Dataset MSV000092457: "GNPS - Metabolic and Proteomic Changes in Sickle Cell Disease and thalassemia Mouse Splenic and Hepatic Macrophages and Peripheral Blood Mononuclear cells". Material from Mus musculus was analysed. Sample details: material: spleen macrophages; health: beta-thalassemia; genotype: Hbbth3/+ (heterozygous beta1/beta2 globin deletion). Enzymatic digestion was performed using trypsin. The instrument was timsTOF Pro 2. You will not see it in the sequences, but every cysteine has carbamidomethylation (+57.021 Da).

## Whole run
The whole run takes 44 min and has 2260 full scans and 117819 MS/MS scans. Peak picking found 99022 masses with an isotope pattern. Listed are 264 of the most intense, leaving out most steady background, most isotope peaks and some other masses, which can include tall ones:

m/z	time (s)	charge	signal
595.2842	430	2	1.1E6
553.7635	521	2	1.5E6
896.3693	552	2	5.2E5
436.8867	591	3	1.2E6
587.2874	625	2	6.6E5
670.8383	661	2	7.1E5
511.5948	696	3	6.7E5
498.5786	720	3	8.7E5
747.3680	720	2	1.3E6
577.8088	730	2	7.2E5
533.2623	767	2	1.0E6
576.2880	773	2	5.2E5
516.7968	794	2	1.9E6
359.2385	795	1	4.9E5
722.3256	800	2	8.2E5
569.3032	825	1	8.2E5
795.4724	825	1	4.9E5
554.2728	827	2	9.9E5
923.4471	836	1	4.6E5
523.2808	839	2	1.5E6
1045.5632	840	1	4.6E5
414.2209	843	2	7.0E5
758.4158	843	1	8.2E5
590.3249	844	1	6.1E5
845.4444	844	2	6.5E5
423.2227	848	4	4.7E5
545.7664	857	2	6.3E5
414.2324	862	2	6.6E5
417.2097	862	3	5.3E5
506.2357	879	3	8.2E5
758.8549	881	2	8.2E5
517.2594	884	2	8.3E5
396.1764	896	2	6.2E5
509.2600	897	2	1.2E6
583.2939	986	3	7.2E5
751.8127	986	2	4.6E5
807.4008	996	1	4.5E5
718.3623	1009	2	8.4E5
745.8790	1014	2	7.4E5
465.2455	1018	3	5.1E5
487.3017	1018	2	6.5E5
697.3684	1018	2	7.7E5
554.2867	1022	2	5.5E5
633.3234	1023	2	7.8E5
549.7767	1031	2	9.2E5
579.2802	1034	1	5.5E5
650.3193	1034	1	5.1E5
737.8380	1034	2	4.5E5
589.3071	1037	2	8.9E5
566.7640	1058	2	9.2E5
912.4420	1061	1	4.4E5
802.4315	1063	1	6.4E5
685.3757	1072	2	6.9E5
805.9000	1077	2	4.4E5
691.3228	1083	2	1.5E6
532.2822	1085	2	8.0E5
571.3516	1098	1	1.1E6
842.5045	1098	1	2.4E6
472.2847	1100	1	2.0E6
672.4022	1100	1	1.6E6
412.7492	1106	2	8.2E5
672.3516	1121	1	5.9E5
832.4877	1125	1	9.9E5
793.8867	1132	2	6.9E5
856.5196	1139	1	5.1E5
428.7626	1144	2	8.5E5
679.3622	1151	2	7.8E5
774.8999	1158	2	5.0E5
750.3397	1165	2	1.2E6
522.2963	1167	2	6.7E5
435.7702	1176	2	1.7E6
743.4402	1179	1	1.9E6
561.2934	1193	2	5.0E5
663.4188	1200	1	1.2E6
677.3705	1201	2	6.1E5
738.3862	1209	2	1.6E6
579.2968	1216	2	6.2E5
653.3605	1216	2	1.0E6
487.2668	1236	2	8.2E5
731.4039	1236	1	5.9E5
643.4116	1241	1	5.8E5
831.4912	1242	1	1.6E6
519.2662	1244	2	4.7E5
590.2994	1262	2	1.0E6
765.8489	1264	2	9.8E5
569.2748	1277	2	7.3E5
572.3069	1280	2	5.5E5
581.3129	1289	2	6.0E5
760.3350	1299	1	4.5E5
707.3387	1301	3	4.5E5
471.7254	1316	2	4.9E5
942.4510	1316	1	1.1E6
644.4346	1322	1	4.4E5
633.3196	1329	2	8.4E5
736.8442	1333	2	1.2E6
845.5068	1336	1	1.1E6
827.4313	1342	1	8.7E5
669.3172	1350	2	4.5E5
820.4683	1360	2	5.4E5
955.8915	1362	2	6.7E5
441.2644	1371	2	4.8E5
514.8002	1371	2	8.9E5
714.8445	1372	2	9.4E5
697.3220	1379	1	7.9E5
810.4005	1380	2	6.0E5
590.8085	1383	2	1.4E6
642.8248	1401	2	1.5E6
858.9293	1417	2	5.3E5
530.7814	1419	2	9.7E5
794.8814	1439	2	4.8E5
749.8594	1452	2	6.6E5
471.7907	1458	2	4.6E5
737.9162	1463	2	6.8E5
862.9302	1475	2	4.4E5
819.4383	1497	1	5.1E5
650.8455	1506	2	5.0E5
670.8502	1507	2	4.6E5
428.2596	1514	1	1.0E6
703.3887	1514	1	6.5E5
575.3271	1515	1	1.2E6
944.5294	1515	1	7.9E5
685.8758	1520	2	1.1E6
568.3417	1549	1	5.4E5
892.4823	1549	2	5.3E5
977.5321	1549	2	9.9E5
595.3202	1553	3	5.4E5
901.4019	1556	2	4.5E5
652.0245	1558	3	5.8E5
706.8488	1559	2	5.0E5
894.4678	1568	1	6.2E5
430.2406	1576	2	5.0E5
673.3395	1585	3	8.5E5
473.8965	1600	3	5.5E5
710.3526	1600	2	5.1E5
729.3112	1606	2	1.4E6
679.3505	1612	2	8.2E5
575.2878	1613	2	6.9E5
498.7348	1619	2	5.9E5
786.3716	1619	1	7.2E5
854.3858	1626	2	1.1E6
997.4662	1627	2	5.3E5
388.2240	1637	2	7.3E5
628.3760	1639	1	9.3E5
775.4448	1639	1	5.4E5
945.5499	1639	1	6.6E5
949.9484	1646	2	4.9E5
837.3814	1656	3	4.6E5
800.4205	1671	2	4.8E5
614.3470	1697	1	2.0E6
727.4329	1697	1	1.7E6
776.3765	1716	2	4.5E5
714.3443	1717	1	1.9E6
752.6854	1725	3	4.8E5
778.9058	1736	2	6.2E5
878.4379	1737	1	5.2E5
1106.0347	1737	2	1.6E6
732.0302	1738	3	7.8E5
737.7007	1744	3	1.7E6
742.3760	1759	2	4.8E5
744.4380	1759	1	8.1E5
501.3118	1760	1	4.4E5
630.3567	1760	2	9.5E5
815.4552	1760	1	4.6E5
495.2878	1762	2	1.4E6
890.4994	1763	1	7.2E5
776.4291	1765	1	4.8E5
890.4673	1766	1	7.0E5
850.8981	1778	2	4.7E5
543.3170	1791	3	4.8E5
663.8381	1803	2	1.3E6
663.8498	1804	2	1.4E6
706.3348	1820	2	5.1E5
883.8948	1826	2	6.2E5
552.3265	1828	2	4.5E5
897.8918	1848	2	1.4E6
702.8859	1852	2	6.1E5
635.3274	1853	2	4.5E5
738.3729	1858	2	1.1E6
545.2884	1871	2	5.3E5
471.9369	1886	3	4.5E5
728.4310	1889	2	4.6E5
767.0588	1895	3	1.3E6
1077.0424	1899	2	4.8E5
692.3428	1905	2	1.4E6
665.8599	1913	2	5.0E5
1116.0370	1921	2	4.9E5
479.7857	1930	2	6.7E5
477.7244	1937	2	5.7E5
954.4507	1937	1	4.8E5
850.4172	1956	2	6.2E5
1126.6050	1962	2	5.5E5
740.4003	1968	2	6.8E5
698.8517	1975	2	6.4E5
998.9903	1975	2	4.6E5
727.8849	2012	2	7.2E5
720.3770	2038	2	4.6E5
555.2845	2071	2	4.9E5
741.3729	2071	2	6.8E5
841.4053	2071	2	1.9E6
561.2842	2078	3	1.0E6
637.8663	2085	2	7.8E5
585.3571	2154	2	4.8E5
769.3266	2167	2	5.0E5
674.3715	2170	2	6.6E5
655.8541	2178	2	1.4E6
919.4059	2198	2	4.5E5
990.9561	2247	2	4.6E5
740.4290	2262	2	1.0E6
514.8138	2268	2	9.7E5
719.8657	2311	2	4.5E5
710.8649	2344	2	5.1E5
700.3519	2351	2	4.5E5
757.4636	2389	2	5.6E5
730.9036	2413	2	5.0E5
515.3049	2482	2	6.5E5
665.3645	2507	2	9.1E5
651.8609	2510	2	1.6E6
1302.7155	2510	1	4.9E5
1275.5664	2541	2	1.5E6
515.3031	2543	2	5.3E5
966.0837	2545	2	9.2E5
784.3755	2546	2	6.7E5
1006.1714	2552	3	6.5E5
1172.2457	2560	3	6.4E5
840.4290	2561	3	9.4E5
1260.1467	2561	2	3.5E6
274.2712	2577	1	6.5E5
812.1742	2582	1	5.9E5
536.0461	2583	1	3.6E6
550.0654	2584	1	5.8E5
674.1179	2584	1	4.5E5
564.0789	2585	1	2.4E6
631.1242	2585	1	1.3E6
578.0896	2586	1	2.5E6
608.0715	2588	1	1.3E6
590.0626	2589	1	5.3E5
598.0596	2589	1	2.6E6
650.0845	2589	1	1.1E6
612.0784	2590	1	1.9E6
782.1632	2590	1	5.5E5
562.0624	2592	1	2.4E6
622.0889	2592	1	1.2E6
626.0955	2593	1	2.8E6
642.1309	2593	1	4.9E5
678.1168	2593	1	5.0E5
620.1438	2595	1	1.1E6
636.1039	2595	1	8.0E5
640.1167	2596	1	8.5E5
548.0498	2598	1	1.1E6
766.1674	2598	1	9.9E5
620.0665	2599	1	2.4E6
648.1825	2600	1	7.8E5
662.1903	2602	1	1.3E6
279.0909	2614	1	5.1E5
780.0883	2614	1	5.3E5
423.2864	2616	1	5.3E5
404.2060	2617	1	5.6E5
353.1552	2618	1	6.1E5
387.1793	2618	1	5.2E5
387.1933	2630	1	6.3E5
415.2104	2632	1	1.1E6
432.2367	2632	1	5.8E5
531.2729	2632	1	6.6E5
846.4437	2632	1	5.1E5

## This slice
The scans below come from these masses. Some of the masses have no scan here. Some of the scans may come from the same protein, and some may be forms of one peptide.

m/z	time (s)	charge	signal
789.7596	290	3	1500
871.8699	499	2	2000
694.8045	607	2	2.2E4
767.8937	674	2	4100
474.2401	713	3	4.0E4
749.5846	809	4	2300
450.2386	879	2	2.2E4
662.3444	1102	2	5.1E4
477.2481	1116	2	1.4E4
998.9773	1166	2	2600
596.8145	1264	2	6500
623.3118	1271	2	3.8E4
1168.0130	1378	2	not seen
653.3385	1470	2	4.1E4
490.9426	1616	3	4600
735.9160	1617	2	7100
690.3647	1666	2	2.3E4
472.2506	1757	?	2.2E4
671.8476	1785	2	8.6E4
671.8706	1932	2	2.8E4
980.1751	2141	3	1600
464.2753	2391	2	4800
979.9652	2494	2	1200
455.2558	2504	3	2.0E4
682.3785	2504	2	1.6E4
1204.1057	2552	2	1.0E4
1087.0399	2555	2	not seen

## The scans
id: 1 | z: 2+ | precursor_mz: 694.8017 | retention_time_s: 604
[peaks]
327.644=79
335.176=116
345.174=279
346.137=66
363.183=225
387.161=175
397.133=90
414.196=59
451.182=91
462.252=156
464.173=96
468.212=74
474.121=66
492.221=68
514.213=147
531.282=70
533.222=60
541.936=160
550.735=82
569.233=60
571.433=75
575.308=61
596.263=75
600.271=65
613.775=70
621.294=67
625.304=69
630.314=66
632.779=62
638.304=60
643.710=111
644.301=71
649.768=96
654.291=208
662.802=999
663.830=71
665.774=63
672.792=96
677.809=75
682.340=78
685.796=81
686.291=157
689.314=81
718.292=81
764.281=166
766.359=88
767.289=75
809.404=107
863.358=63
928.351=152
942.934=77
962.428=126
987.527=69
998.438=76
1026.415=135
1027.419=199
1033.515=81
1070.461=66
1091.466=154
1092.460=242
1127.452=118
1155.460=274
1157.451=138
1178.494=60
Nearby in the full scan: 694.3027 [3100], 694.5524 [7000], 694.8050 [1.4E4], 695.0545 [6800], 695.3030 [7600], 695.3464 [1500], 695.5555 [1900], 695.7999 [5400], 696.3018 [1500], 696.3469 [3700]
Top hit: RDDETM(ox)YVESK, confident, 99%
Protein: Actin-related protein 2/3 complex subunit 2 (Arpc2, Q9CVB6)
Assigned peaks: 345.174: y3-H2O | 363.183: y3 | 387.161: b3 | 462.252: y4 | 464.173: b7^2 | 550.735: y9-NH3^2 | 569.233: b9-H2O^2 | 625.304: y5 | 662.802: prec-CH4SO^2 | 685.796: prec-H2O^2 | 686.291: prec-NH3^2 | 764.281: b6 | 1026.415: b8 | 1127.452: a9 | 1155.460: b9 | 1178.494: b10-CH4SO

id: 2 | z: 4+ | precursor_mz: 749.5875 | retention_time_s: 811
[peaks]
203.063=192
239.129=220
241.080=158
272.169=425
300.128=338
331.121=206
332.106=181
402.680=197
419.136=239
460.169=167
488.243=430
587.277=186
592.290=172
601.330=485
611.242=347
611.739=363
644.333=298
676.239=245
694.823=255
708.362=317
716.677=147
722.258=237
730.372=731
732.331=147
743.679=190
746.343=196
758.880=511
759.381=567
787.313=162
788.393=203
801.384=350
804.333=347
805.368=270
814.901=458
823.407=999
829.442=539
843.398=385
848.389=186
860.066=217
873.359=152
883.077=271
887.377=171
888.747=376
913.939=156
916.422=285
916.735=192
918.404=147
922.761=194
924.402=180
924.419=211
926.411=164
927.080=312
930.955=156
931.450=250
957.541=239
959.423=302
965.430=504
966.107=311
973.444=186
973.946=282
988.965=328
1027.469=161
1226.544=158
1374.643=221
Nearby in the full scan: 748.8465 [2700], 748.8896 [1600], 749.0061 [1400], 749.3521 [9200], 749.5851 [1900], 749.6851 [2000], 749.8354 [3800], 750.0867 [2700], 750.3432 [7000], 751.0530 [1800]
Top hit: TDDSQEKTDDSQETQDSQKVELSEPR, confident, 99%
Protein: DNA replication licensing factor MCM3 (Mcm3, P25206)
Assigned peaks: 272.169: y2 | 332.106: b3 | 419.136: b4 | 460.169: internal DSQE | 488.243: y4 | 601.330: y5 | 611.739: b11^2 | 644.333: y11^2 | 676.239: b6 | 708.362: y12^2 | 730.372: y6 | 758.880: y13^2 | 759.381: y13^2+i | 787.313: b7-NH3 | 804.333: b7 | 814.901: y14-NH3^2 | 823.407: y14^2 | 829.442: y7 | 887.377: b8-H2O | 888.747: y23^3 | 927.080: y24^3 | 930.955: y16^2 | 931.450: y16^2+i | 957.541: y8 | 965.430: y25^3

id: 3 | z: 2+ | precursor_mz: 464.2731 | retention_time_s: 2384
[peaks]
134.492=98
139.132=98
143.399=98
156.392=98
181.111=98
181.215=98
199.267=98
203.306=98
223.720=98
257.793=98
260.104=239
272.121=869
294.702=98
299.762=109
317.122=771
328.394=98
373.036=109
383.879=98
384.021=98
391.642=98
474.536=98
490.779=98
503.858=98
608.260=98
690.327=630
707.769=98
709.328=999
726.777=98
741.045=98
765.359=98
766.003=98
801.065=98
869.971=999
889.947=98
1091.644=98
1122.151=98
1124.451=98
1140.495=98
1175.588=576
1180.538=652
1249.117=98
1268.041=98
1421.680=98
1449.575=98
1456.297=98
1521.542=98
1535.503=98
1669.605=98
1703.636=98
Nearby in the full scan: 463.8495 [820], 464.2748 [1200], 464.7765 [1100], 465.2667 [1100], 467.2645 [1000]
Top hit: no peptide assigned

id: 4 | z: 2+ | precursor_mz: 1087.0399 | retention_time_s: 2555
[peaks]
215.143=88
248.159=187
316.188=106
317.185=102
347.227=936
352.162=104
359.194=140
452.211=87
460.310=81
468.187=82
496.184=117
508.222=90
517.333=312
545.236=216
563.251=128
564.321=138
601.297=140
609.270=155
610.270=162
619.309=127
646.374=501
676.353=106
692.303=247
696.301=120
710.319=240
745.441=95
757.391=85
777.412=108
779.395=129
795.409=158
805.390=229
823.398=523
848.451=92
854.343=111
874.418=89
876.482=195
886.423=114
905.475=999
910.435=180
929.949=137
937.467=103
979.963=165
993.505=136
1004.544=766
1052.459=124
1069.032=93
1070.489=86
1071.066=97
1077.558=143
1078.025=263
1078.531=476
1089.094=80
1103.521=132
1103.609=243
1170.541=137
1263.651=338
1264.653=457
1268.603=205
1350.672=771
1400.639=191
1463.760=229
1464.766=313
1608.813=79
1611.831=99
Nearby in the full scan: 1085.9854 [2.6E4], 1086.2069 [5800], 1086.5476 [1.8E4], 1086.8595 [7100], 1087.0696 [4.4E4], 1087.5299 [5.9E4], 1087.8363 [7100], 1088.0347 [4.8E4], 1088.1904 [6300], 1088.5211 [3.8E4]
Top hit: TLTSCFLSCVVCVEGIVTK, confident, 99%
Protein: DNA replication licensing factor MCM3 (Mcm3, P25206)
Assigned peaks: 215.143: b2 | 248.159: y2 | 316.188: b3 | 347.227: y3 | 460.310: y4 | 496.184: internal TSCF | 508.222: internal SCFL | 517.333: y5 | 545.236: b5-H2O | 563.251: b5 | 646.374: y6 | 692.303: b6-H2O | 710.319: b6 | 745.441: y7 | 795.409: a7 | 805.390: b7-H2O | 823.398: b7 | 905.475: y8 | 910.435: b8 | 979.963: y17^2 | 1004.544: y9 | 1052.459: b9-H2O | 1078.025: prec-H2O^2 | 1078.531: prec-NH3^2 | 1103.609: y10 | 1263.651: y11 | 1264.653: y11+i | 1268.603: b11 | 1350.672: y12 | 1463.760: y13 | 1464.766: y13+i

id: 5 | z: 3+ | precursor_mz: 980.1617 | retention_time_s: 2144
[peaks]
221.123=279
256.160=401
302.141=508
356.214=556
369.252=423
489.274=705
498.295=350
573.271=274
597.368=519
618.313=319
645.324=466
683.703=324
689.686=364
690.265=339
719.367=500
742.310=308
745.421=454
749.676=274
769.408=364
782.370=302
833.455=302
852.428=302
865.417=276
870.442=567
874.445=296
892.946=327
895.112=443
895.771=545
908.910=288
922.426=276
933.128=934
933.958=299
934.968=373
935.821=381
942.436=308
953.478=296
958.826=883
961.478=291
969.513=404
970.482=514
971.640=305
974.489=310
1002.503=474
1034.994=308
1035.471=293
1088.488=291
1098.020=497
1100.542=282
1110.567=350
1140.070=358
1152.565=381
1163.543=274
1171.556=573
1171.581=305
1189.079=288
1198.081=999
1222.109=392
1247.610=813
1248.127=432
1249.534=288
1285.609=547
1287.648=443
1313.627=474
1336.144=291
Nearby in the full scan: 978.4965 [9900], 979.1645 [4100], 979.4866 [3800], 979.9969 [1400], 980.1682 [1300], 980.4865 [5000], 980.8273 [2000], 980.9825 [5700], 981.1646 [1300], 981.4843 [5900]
Top hit: AALLEVFQEAHEQSVGM(ox)LHLTESINR, fairly confident, 90%
Protein: DNA replication licensing factor MCM3 (Mcm3, P25206)
Assigned peaks: 356.214: internal LLE | 369.252: b4 | 489.274: y4 | 498.295: b5 | 597.368: b6 | 618.313: y5 | 719.367: y6 | 865.417: y15^2 | 895.112: y23^3 | 933.958: y16^2 | 958.826: prec-CH4SO^3 | 969.513: y8 | 974.489: prec-NH3^3 | 1098.020: y19^2 | 1110.567: b20^2 | 1152.565: b21-NH3^2 | 1171.556: y20^2 | 1285.609: y22^2

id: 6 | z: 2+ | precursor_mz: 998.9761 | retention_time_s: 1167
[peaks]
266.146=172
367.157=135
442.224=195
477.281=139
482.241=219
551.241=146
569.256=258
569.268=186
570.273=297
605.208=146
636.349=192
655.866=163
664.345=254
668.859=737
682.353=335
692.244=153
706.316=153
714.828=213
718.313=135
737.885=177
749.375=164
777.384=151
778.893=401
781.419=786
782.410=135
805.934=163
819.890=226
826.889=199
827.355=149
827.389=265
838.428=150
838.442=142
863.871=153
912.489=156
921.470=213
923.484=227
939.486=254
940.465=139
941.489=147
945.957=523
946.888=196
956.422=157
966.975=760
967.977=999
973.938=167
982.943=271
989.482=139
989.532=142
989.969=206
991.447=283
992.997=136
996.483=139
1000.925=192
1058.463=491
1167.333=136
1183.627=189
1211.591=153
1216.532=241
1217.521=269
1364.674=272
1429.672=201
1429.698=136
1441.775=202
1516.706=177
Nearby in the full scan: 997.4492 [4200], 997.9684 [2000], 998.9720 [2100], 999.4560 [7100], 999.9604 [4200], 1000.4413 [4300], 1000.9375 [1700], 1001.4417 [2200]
Top hit: TTAAHSLVGTPYYM(ox)SPER, fairly confident, 90%
Protein: Serine/threonine-protein kinase Nek7 (Nek7, Q9ES74) (or a close relative)
Assigned peaks: 482.241: b5 | 569.268: b6 | 664.345: b7-H2O | 682.353: b7 | 781.419: b8 | 826.889: y14^2 | 827.389: y14^2+i | 838.442: b9 | 939.486: b10 | 966.975: prec-CH4SO^2 | 989.969: prec-H2O^2 | 1058.463: y8 | 1216.532: y10

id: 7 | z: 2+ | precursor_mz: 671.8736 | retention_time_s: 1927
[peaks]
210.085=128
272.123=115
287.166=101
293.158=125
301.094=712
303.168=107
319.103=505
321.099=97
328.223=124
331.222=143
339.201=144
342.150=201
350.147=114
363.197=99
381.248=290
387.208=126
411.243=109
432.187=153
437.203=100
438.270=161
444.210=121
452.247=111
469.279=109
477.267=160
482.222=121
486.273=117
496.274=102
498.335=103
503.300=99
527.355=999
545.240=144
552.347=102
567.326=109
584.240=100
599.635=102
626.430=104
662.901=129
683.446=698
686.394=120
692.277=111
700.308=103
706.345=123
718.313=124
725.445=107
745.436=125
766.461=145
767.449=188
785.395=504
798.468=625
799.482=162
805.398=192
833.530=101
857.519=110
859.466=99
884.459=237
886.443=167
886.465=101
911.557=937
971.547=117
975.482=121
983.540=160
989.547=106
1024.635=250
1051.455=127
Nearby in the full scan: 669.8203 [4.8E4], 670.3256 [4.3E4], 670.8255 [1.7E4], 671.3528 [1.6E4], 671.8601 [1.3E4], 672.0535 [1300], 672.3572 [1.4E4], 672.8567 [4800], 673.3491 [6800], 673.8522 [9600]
Top hit: ASCLLDGVPVALK, confident, 99%
Protein: Serine/threonine-protein kinase Nek7 (Nek7, Q9ES74)
Assigned peaks: 272.123: internal DGV | 301.094: b3-H2O | 319.103: b3 | 381.248: internal PVAL | 387.208: internal CLL | 432.187: b4 | 527.355: y5 | 626.430: y6 | 683.446: y7 | 798.468: y8 | 911.557: y9 | 1024.635: y10

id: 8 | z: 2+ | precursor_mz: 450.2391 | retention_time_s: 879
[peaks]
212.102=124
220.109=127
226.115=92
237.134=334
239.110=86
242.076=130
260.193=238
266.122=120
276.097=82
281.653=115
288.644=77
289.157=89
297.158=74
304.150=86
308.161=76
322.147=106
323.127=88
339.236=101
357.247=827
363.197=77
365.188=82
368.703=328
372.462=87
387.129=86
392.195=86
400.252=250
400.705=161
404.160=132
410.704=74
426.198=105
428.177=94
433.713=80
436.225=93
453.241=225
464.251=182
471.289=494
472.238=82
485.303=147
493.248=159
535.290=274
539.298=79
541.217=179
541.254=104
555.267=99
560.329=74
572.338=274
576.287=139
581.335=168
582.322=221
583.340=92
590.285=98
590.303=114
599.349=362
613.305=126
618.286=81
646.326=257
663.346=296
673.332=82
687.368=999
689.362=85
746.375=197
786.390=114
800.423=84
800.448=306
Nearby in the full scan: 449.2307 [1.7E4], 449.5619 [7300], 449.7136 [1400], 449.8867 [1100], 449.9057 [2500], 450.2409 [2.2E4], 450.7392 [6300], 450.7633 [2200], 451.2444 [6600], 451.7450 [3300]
Top hit: VHQAGM(ox)LK, confident, 99%
Protein: Actin-related protein 2/3 complex subunit 2 (Arpc2, Q9CVB6)
Assigned peaks: 237.134: b2 | 260.193: y2 | 276.097: internal AGM(ox) | 365.188: b3 | 368.703: y7-CH4SO^2 | 392.195: y7-NH3^2 | 400.252: y4-CH4SO | 400.705: y7^2 | 404.160: internal QAGM(ox) | 436.225: b4 | 464.251: y4 | 471.289: y5-CH4SO | 493.248: b5 | 535.290: y5 | 576.287: b6-CH4SO | 599.349: y6-CH4SO | 646.326: y6-NH3 | 663.346: y6 | 800.423: y7

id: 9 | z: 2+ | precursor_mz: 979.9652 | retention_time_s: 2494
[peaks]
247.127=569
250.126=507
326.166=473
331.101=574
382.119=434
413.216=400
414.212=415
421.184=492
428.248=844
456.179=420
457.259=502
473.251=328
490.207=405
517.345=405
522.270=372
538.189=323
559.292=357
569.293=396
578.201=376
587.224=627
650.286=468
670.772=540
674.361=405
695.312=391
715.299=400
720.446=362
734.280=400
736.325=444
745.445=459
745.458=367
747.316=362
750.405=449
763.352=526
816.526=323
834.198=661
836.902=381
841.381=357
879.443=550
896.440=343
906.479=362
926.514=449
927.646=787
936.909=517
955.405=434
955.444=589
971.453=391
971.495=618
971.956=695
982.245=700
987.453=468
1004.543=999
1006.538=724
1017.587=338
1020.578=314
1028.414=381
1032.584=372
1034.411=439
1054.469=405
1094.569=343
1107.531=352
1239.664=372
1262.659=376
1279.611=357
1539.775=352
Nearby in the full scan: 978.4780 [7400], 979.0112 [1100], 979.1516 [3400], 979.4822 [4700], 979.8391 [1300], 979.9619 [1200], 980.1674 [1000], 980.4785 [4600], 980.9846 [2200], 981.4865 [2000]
Top hit: TSCFLSCVVCVEGIVTK, doubtful, 20%; alternatively RFDNFSSLSIQWESSR, doubtful, 10%; alternatively another sequence or form, leaning, 70%
More than one sequence is compatible with the scan.
Protein: DNA replication licensing factor MCM3 (Mcm3, P25206), if the peptide is right
Assigned peaks under the best match: 331.101: b3-H2O | 745.445: y7 | 955.405: b8 | 971.453: prec-NH3^2 | 971.956: prec-NH3^2+i | 1004.543: y9 | 1054.469: b9

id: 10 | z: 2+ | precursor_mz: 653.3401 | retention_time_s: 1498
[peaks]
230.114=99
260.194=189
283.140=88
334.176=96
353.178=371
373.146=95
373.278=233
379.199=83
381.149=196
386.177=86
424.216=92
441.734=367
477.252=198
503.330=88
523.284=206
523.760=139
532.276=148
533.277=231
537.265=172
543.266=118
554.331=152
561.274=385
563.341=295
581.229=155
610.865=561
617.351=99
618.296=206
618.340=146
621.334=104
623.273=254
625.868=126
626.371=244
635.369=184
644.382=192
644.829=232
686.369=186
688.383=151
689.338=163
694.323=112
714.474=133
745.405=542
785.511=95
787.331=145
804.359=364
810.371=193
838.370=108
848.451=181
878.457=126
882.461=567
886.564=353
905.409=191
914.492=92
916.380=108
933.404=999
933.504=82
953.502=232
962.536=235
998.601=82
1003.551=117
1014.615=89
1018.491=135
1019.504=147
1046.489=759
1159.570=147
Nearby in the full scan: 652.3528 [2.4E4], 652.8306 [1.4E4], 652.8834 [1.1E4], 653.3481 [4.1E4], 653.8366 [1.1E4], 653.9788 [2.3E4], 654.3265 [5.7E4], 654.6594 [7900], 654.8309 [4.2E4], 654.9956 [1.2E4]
Top hit: (pyro)-ELQAHGADELLK, leaning, 70%; alternatively another sequence or form, doubtful, 30%
Protein: Actin-related protein 2/3 complex subunit 2 (Arpc2, Q9CVB6), if the peptide is right
Assigned peaks: 260.194: y2 | 353.178: b3 | 373.278: y3 | 381.149: internal HGAD | 424.216: b4 | 441.734: y8^2 | 477.252: y9^2 | 532.276: y10-H2O^2 | 533.277: a5 | 543.266: b5-H2O | 561.274: b5 | 617.351: y5 | 618.296: b6 | 644.829: prec-NH3^2 | 688.383: y6 | 689.338: b7 | 745.405: y7 | 787.331: b8-NH3 | 804.359: b8 | 882.461: y8 | 905.409: a9 | 916.380: b9-NH3 | 933.404: b9 | 953.502: y9 | 1018.491: a10 | 1046.489: b10 | 1159.570: b11

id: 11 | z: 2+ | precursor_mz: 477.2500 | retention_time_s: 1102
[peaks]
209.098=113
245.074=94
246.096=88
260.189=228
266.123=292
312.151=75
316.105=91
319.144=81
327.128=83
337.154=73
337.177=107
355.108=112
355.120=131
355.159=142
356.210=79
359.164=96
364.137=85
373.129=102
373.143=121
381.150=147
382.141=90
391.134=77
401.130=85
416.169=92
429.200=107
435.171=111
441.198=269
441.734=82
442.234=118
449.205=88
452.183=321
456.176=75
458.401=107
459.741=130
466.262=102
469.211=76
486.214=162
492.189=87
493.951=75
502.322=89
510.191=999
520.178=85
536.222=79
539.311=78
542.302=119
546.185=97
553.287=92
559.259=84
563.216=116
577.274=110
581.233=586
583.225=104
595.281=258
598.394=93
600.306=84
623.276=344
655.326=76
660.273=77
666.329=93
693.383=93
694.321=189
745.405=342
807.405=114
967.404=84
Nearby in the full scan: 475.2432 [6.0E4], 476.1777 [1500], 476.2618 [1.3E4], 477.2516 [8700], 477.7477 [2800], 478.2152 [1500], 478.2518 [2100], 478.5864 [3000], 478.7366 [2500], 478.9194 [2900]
Top hit: AHGADELLK, confident, 99%
Protein: Actin-related protein 2/3 complex subunit 2 (Arpc2, Q9CVB6)
Assigned peaks: 266.123: b3 | 381.150: internal HGAD | 441.734: y8^2 | 452.183: b5 | 502.322: y4 | 563.216: b6-H2O | 581.233: b6 | 694.321: b7 | 745.405: y7 | 807.405: b8

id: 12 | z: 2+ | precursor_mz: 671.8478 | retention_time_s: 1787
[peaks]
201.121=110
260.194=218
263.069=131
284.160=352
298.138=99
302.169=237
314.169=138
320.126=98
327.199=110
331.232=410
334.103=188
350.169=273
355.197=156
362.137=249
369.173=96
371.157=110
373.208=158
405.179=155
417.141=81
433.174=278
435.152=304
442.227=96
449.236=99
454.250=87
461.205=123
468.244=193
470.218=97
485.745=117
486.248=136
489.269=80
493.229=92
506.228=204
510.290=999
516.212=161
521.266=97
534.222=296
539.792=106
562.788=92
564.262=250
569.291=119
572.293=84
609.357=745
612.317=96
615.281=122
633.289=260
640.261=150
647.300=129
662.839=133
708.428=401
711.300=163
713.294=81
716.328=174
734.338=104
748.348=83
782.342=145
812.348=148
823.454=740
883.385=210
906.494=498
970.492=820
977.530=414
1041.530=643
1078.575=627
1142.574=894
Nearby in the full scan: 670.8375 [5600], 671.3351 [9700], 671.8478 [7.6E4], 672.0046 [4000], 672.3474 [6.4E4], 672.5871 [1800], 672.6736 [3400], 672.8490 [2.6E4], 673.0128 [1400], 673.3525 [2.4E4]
Top hit: none found

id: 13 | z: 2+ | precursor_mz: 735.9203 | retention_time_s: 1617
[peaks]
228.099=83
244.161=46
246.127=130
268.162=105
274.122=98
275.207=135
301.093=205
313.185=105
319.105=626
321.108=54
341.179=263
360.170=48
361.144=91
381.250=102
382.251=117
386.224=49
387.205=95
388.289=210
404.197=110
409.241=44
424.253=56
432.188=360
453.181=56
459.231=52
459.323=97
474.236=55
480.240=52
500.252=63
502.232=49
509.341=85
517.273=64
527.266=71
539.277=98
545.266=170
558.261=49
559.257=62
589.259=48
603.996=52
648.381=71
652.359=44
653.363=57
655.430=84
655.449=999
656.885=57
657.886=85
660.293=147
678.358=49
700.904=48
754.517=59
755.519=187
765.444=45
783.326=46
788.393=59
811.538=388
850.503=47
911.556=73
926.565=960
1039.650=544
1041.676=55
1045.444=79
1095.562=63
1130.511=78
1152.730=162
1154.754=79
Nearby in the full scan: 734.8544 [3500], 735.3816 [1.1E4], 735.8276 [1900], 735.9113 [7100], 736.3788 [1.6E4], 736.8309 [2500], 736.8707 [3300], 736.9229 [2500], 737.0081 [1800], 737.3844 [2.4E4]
Against scan 7, the neutral mass is about 128.09 Da heavier. Shared peaks include scan 7's b3 and b4. Moved by the same mass: scan 7's y5 to 655.449 (y6 here), y6 to 754.517 (y7 here), y7 to 811.538 (y8 here), y8 to 926.565 (y9 here), y9 to 1039.650 (y10 here).
Top hit: ASCLLDGVPVALKK, confident, 99%
Protein: Serine/threonine-protein kinase Nek7 (Nek7, Q9ES74)
Assigned peaks: 246.127: internal CL-CO | 268.162: internal PVA | 274.122: internal CL | 275.207: y2 | 301.093: b3-H2O | 319.105: b3 | 381.250: internal PVAL | 387.205: internal CLL | 388.289: y3 | 404.197: a4 | 432.188: b4 | 459.323: y4 | 474.236: internal SCLL | 502.232: internal CLLD | 509.341: internal PVALK | 527.266: b5-H2O | 545.266: b5 | 648.381: y12-NH3^2 | 655.449: y6 | 656.885: y12^2 | 660.293: b6 | 754.517: y7 | 811.538: y8 | 926.565: y9 | 1039.650: y10 | 1152.730: y11

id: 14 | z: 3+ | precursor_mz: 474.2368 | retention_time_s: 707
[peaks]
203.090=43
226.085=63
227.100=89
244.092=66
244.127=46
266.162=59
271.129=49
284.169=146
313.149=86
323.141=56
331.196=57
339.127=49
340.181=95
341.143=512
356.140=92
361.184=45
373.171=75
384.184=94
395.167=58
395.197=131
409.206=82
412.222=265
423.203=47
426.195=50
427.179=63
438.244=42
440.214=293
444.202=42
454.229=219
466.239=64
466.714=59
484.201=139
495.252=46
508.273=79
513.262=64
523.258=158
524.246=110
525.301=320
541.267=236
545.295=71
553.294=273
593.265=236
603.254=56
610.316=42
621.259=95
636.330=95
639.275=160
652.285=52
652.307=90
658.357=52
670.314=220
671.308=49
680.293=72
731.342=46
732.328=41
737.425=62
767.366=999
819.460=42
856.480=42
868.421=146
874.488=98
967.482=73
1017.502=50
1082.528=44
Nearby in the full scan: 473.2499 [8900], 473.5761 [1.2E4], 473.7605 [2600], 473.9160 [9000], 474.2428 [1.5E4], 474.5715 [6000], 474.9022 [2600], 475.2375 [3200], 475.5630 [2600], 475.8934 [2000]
Top hit: NEPPLTCPYSLK isolated at M+2, doubtful, 25%; alternatively another sequence or form, leaning, 75%
Protein: Translocation protein SEC63 homolog (Sec63, Q8VHE0), if the peptide is right
Assigned peaks: 226.085: b2-H2O | 244.092: b2 | 313.149: a3 | 323.141: b3-H2O | 341.143: b3 | 384.184: y6^2 | 426.195: y7-NH3^2 | 732.328: internal PLTCPY | 767.366: y6 | 868.421: y7

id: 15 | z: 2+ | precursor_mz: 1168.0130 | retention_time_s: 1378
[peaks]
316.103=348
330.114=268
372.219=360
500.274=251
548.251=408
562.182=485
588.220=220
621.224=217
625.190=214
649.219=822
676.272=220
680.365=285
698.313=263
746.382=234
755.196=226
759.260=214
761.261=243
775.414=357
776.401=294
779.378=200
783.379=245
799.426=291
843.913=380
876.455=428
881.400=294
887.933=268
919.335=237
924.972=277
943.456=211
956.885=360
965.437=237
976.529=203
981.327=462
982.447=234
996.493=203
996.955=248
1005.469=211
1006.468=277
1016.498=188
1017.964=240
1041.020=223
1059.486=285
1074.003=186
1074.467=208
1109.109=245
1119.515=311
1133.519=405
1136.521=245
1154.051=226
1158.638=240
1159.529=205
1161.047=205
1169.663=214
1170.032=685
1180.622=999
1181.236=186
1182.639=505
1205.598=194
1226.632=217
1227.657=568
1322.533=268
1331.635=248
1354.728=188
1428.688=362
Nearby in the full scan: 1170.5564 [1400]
Top hit: (ac)-M(ox)DEQSQGM(ox)QGPPVTQFQPQK, fairly confident, 90%
Protein: Serine/threonine-protein kinase Nek7 (Nek7, Q9ES74)
Assigned peaks: 372.219: y3 | 500.274: y4 | 562.182: b4 | 649.219: b5 | 759.260: b6-H2O | 775.414: y6 | 843.913: y15^2 | 876.455: y7 | 981.327: b8 | 1159.529: prec-NH3^2 | 1226.632: y11 | 1354.728: y12

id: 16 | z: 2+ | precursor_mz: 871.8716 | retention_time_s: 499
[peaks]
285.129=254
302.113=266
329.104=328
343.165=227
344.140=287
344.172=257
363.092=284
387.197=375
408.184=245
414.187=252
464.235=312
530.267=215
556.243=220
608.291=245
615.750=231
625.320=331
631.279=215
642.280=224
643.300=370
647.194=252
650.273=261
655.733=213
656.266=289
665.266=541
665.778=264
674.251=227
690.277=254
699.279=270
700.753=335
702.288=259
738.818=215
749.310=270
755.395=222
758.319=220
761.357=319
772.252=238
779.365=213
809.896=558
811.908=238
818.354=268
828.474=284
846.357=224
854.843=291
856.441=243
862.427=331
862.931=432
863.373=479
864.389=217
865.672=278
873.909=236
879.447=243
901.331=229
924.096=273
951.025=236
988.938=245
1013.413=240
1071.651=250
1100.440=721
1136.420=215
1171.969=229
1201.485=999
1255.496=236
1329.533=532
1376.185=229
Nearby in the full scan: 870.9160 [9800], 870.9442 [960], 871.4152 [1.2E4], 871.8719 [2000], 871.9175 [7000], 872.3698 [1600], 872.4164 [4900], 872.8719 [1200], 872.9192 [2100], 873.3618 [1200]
Top hit: LDNAQTSGM(ox)EDTSETK, fairly confident, 90%
Protein: Remodeling and spacing factor 1 (Rsf1, E9PWW9)
Assigned peaks: 343.165: b3 | 464.235: y4 | 643.300: b6 | 656.266: y12-H2O^2 | 665.266: y12^2 | 749.310: y14-NH3^2 | 863.373: prec-NH3^2 | 1013.413: y9 | 1100.440: y10 | 1201.485: y11 | 1329.533: y12

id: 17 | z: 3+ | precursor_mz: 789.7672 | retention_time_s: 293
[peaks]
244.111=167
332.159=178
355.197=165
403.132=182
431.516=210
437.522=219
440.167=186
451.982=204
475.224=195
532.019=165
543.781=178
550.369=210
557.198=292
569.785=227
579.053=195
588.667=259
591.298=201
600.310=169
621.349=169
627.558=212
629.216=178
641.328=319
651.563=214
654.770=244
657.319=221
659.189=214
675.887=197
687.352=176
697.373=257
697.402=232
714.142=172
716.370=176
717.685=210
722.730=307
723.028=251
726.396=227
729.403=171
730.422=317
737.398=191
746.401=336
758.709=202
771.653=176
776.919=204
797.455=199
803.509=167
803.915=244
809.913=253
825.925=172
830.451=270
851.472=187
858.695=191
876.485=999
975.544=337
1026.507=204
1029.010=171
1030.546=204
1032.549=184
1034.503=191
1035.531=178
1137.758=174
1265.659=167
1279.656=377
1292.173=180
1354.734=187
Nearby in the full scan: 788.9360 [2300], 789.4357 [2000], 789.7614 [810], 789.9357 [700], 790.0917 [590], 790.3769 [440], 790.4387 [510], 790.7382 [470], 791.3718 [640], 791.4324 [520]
Top hit: none found

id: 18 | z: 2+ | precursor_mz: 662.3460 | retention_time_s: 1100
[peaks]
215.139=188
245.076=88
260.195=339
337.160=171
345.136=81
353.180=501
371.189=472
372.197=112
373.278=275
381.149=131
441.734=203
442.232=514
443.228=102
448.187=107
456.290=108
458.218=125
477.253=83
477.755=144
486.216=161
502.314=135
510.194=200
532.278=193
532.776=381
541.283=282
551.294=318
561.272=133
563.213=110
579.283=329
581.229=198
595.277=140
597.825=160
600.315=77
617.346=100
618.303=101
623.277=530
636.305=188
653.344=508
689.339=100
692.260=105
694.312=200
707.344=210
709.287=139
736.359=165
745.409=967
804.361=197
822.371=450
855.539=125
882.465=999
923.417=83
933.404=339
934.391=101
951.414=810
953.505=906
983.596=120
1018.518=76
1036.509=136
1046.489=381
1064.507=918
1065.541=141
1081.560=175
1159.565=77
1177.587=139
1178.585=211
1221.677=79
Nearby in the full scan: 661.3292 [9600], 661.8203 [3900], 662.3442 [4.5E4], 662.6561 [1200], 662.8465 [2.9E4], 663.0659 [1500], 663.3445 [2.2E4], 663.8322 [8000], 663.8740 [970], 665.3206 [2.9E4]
Relative to scan 11, this peptide measures about 370.19 Da heavier. Recurring here: that scan's y4, y7 and y8^2. Shifted by that mass: that scan's b3 to 636.305 (b6 here), b5 to 822.371 (b8 here), b6 to 951.414 (b9 here), b7 to 1064.507 (b10 here), b8 to 1177.587 (b11 here).
Top hit: ELQAHGADELLK, confident, 99%
Protein: Actin-related protein 2/3 complex subunit 2 (Arpc2, Q9CVB6)
Assigned peaks: 215.139: a2 | 245.076: internal DE | 260.195: y2 | 337.160: internal QAH | 353.180: b3-H2O | 371.189: b3 | 373.278: y3 | 381.149: internal HGAD | 441.734: y8^2 | 442.232: b4 | 477.253: y9^2 | 502.314: y4 | 532.278: y10-H2O^2 | 532.776: y10-NH3^2 | 541.283: y10^2 | 551.294: a5 | 561.272: b5-H2O | 579.283: b5 | 597.825: y11^2 | 600.315: y5-NH3 | 617.346: y5 | 618.303: b6-H2O | 636.305: b6 | 653.344: prec-H2O^2 | 689.339: b7-H2O | 707.344: b7 | 745.409: y7 | 804.361: b8-H2O | 822.371: b8 | 882.465: y8 | 923.417: a9 | 933.404: b9-H2O | 934.391: b9-NH3 | 951.414: b9 | 953.505: y9 | 1046.489: b10-H2O | 1064.507: b10 | 1081.560: y10 | 1159.565: b11-H2O | 1177.587: b11

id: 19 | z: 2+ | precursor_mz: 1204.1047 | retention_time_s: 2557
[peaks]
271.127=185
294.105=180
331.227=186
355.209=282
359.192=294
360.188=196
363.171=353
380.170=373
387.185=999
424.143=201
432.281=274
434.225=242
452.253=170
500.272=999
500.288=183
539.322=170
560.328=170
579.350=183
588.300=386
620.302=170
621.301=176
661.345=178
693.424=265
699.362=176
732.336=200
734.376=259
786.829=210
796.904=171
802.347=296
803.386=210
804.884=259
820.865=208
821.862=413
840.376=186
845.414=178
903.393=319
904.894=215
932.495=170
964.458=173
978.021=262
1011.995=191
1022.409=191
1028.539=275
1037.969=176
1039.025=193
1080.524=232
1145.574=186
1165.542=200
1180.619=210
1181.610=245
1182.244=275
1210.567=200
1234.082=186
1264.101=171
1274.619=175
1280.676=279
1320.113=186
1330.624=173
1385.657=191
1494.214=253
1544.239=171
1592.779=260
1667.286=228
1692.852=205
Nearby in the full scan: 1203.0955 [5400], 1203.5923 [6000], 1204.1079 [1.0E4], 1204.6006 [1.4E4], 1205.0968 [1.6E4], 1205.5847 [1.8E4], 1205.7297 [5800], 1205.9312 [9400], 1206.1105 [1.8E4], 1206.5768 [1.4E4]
Top hit: DSALLFSSCFVANDSTLFTLAK, fairly confident, 90%
Protein: 5-aminolevulinate synthase, erythroid-specific, mitochondrial (Alas2, P08680)
Assigned peaks: 331.227: y3 | 359.192: a4 | 387.185: b4 | 432.281: y4 | 500.272: b5 | 579.350: y5 | 734.376: b7 | 803.386: b8-H2O | 1180.619: y11

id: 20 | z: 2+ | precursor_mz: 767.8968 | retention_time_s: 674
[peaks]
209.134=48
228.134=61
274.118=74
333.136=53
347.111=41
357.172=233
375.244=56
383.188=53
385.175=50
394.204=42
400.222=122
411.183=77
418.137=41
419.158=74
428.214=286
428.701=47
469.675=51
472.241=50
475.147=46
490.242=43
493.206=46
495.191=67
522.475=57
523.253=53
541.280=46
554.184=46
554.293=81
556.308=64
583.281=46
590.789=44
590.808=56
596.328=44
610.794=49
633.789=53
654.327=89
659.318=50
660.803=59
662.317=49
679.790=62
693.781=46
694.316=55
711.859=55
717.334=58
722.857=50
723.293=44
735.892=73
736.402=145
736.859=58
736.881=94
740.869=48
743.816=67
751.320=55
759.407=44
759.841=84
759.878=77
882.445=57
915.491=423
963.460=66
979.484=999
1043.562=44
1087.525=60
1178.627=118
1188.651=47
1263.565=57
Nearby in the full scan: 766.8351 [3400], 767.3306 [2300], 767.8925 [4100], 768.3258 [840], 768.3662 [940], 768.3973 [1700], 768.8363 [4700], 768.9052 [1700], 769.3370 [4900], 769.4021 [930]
Top hit: LNEAKPSTIATSM(ox)R, fairly confident, 90%
Protein: Eukaryotic translation initiation factor 6 (Eif6, O55135)
Assigned peaks: 228.134: b2 | 357.172: b3 | 411.183: b4-NH3 | 428.214: b4 | 490.242: y9^2 | 493.206: y4-NH3 | 554.293: y10^2 | 556.308: b5 | 654.327: y12^2 | 735.892: prec-CH4SO^2 | 882.445: y8 | 915.491: y9-CH4SO | 979.484: y9 | 1178.627: y11

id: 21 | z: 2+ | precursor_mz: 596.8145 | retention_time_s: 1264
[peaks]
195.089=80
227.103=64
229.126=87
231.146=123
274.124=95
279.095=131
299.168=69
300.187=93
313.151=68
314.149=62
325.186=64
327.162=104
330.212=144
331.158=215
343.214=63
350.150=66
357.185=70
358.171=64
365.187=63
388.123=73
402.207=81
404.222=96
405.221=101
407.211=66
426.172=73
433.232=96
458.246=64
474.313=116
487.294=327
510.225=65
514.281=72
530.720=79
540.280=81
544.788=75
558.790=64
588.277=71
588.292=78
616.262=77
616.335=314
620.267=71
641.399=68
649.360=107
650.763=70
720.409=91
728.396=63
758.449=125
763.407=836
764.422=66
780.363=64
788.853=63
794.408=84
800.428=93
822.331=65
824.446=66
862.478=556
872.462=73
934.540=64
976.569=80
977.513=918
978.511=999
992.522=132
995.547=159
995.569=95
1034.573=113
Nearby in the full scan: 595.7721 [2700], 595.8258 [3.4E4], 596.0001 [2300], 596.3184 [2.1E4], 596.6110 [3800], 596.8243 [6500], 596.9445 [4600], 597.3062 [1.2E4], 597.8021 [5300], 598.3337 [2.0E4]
Top hit: SKDVFEQLAR, confident, 99%
Protein: DNA replication licensing factor MCM3 (Mcm3, P25206)
Assigned peaks: 229.126: y2-NH3 | 313.151: b3-H2O | 331.158: b3 | 487.294: y4 | 544.788: y9-NH3^2 | 588.292: prec-NH3^2 | 616.335: y5 | 763.407: y6 | 862.478: y7 | 977.513: y8 | 978.511: y8+i

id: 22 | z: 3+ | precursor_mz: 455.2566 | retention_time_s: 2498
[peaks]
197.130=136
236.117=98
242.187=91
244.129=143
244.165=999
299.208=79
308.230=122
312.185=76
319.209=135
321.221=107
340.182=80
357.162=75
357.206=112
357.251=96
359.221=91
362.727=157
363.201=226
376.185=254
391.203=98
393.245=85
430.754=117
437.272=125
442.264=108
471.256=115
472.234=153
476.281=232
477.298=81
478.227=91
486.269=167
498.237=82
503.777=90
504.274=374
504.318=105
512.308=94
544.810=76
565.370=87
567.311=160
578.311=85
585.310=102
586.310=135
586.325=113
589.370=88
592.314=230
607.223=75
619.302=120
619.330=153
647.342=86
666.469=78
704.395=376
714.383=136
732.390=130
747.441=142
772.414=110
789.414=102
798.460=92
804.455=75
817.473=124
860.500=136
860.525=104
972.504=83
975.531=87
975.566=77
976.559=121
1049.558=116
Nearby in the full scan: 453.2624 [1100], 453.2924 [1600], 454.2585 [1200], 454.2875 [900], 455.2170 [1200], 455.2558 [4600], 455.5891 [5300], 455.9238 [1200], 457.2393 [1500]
Top hit: AGFLDLKDFLPK, fairly confident, 90%; alternatively KFDISIRLQLM, doubtful, 5%
More than one sequence is compatible with the scan.
Protein: Talin-1 (Tln1, P26039)
Assigned peaks under the best match: 244.165: y2 | 357.251: y3 | 504.318: y4 | 747.441: y6 | 860.525: y7

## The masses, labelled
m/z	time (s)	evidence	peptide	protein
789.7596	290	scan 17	unassigned	-
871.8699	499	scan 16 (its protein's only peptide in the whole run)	LDNAQTSGM(ox)EDTSETK	Rsf1 (rests on one peptide)
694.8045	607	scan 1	RDDETM(ox)YVESK	Arpc2
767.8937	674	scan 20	LNEAKPSTIATSM(ox)R	Eif6
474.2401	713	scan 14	NEPPLTCPYSLK isolated at M+2 (only a guess)	Sec63, if the peptide is right
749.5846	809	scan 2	TDDSQEKTDDSQETQDSQKVELSEPR	Mcm3
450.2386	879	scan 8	VHQAGM(ox)LK	Arpc2
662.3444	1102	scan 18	ELQAHGADELLK	Arpc2
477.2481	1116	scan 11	AHGADELLK	Arpc2
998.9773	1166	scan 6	TTAAHSLVGTPYYM(ox)SPER	Nek7 (or a close relative)
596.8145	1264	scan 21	SKDVFEQLAR	Mcm3
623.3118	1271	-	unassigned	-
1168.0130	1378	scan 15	(ac)-M(ox)DEQSQGM(ox)QGPPVTQFQPQK	Nek7
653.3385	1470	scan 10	(pyro)-ELQAHGADELLK (uncertain)	Arpc2, if the peptide is right
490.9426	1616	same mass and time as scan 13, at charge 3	ASCLLDGVPVALKK	Nek7
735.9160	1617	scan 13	ASCLLDGVPVALKK	Nek7
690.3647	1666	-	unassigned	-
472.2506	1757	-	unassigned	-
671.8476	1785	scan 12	unassigned	-
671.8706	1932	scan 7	ASCLLDGVPVALK	Nek7
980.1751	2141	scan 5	AALLEVFQEAHEQSVGM(ox)LHLTESINR	Mcm3
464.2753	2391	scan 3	unassigned	-
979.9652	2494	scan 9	TSCFLSCVVCVEGIVTK (only a guess)	Mcm3, if the peptide is right
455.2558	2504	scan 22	AGFLDLKDFLPK	Tln1
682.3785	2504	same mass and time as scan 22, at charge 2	AGFLDLKDFLPK	Tln1
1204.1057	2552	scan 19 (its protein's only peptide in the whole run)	DSALLFSSCFVANDSTLFTLAK	Alas2 (rests on one peptide)
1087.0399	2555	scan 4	TLTSCFLSCVVCVEGIVTK	Mcm3

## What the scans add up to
- Scans 1, 8, 11 and 18: 4 peptides of Actin-related protein 2/3 complex subunit 2 (Arpc2, Q9CVB6). These scans cover residues 66-77, 110-117 and 147-157 of its 300 residues. Scan 10 may belong here too.
- Scans 2, 4, 5 and 21: 4 peptides of DNA replication licensing factor MCM3 (Mcm3, P25206). These scans cover residues 115-133, 292-301, 722-747 and 753-778 of its 812 residues. Scan 9 may belong here too.
- Scans 6, 7, 13 and 15: 4 peptides of Serine/threonine-protein kinase Nek7 (Nek7, Q9ES74). These scans cover residues 1-20, 51-64 and 190-207 of its 302 residues. 1 of the peptides could also come from a close relative.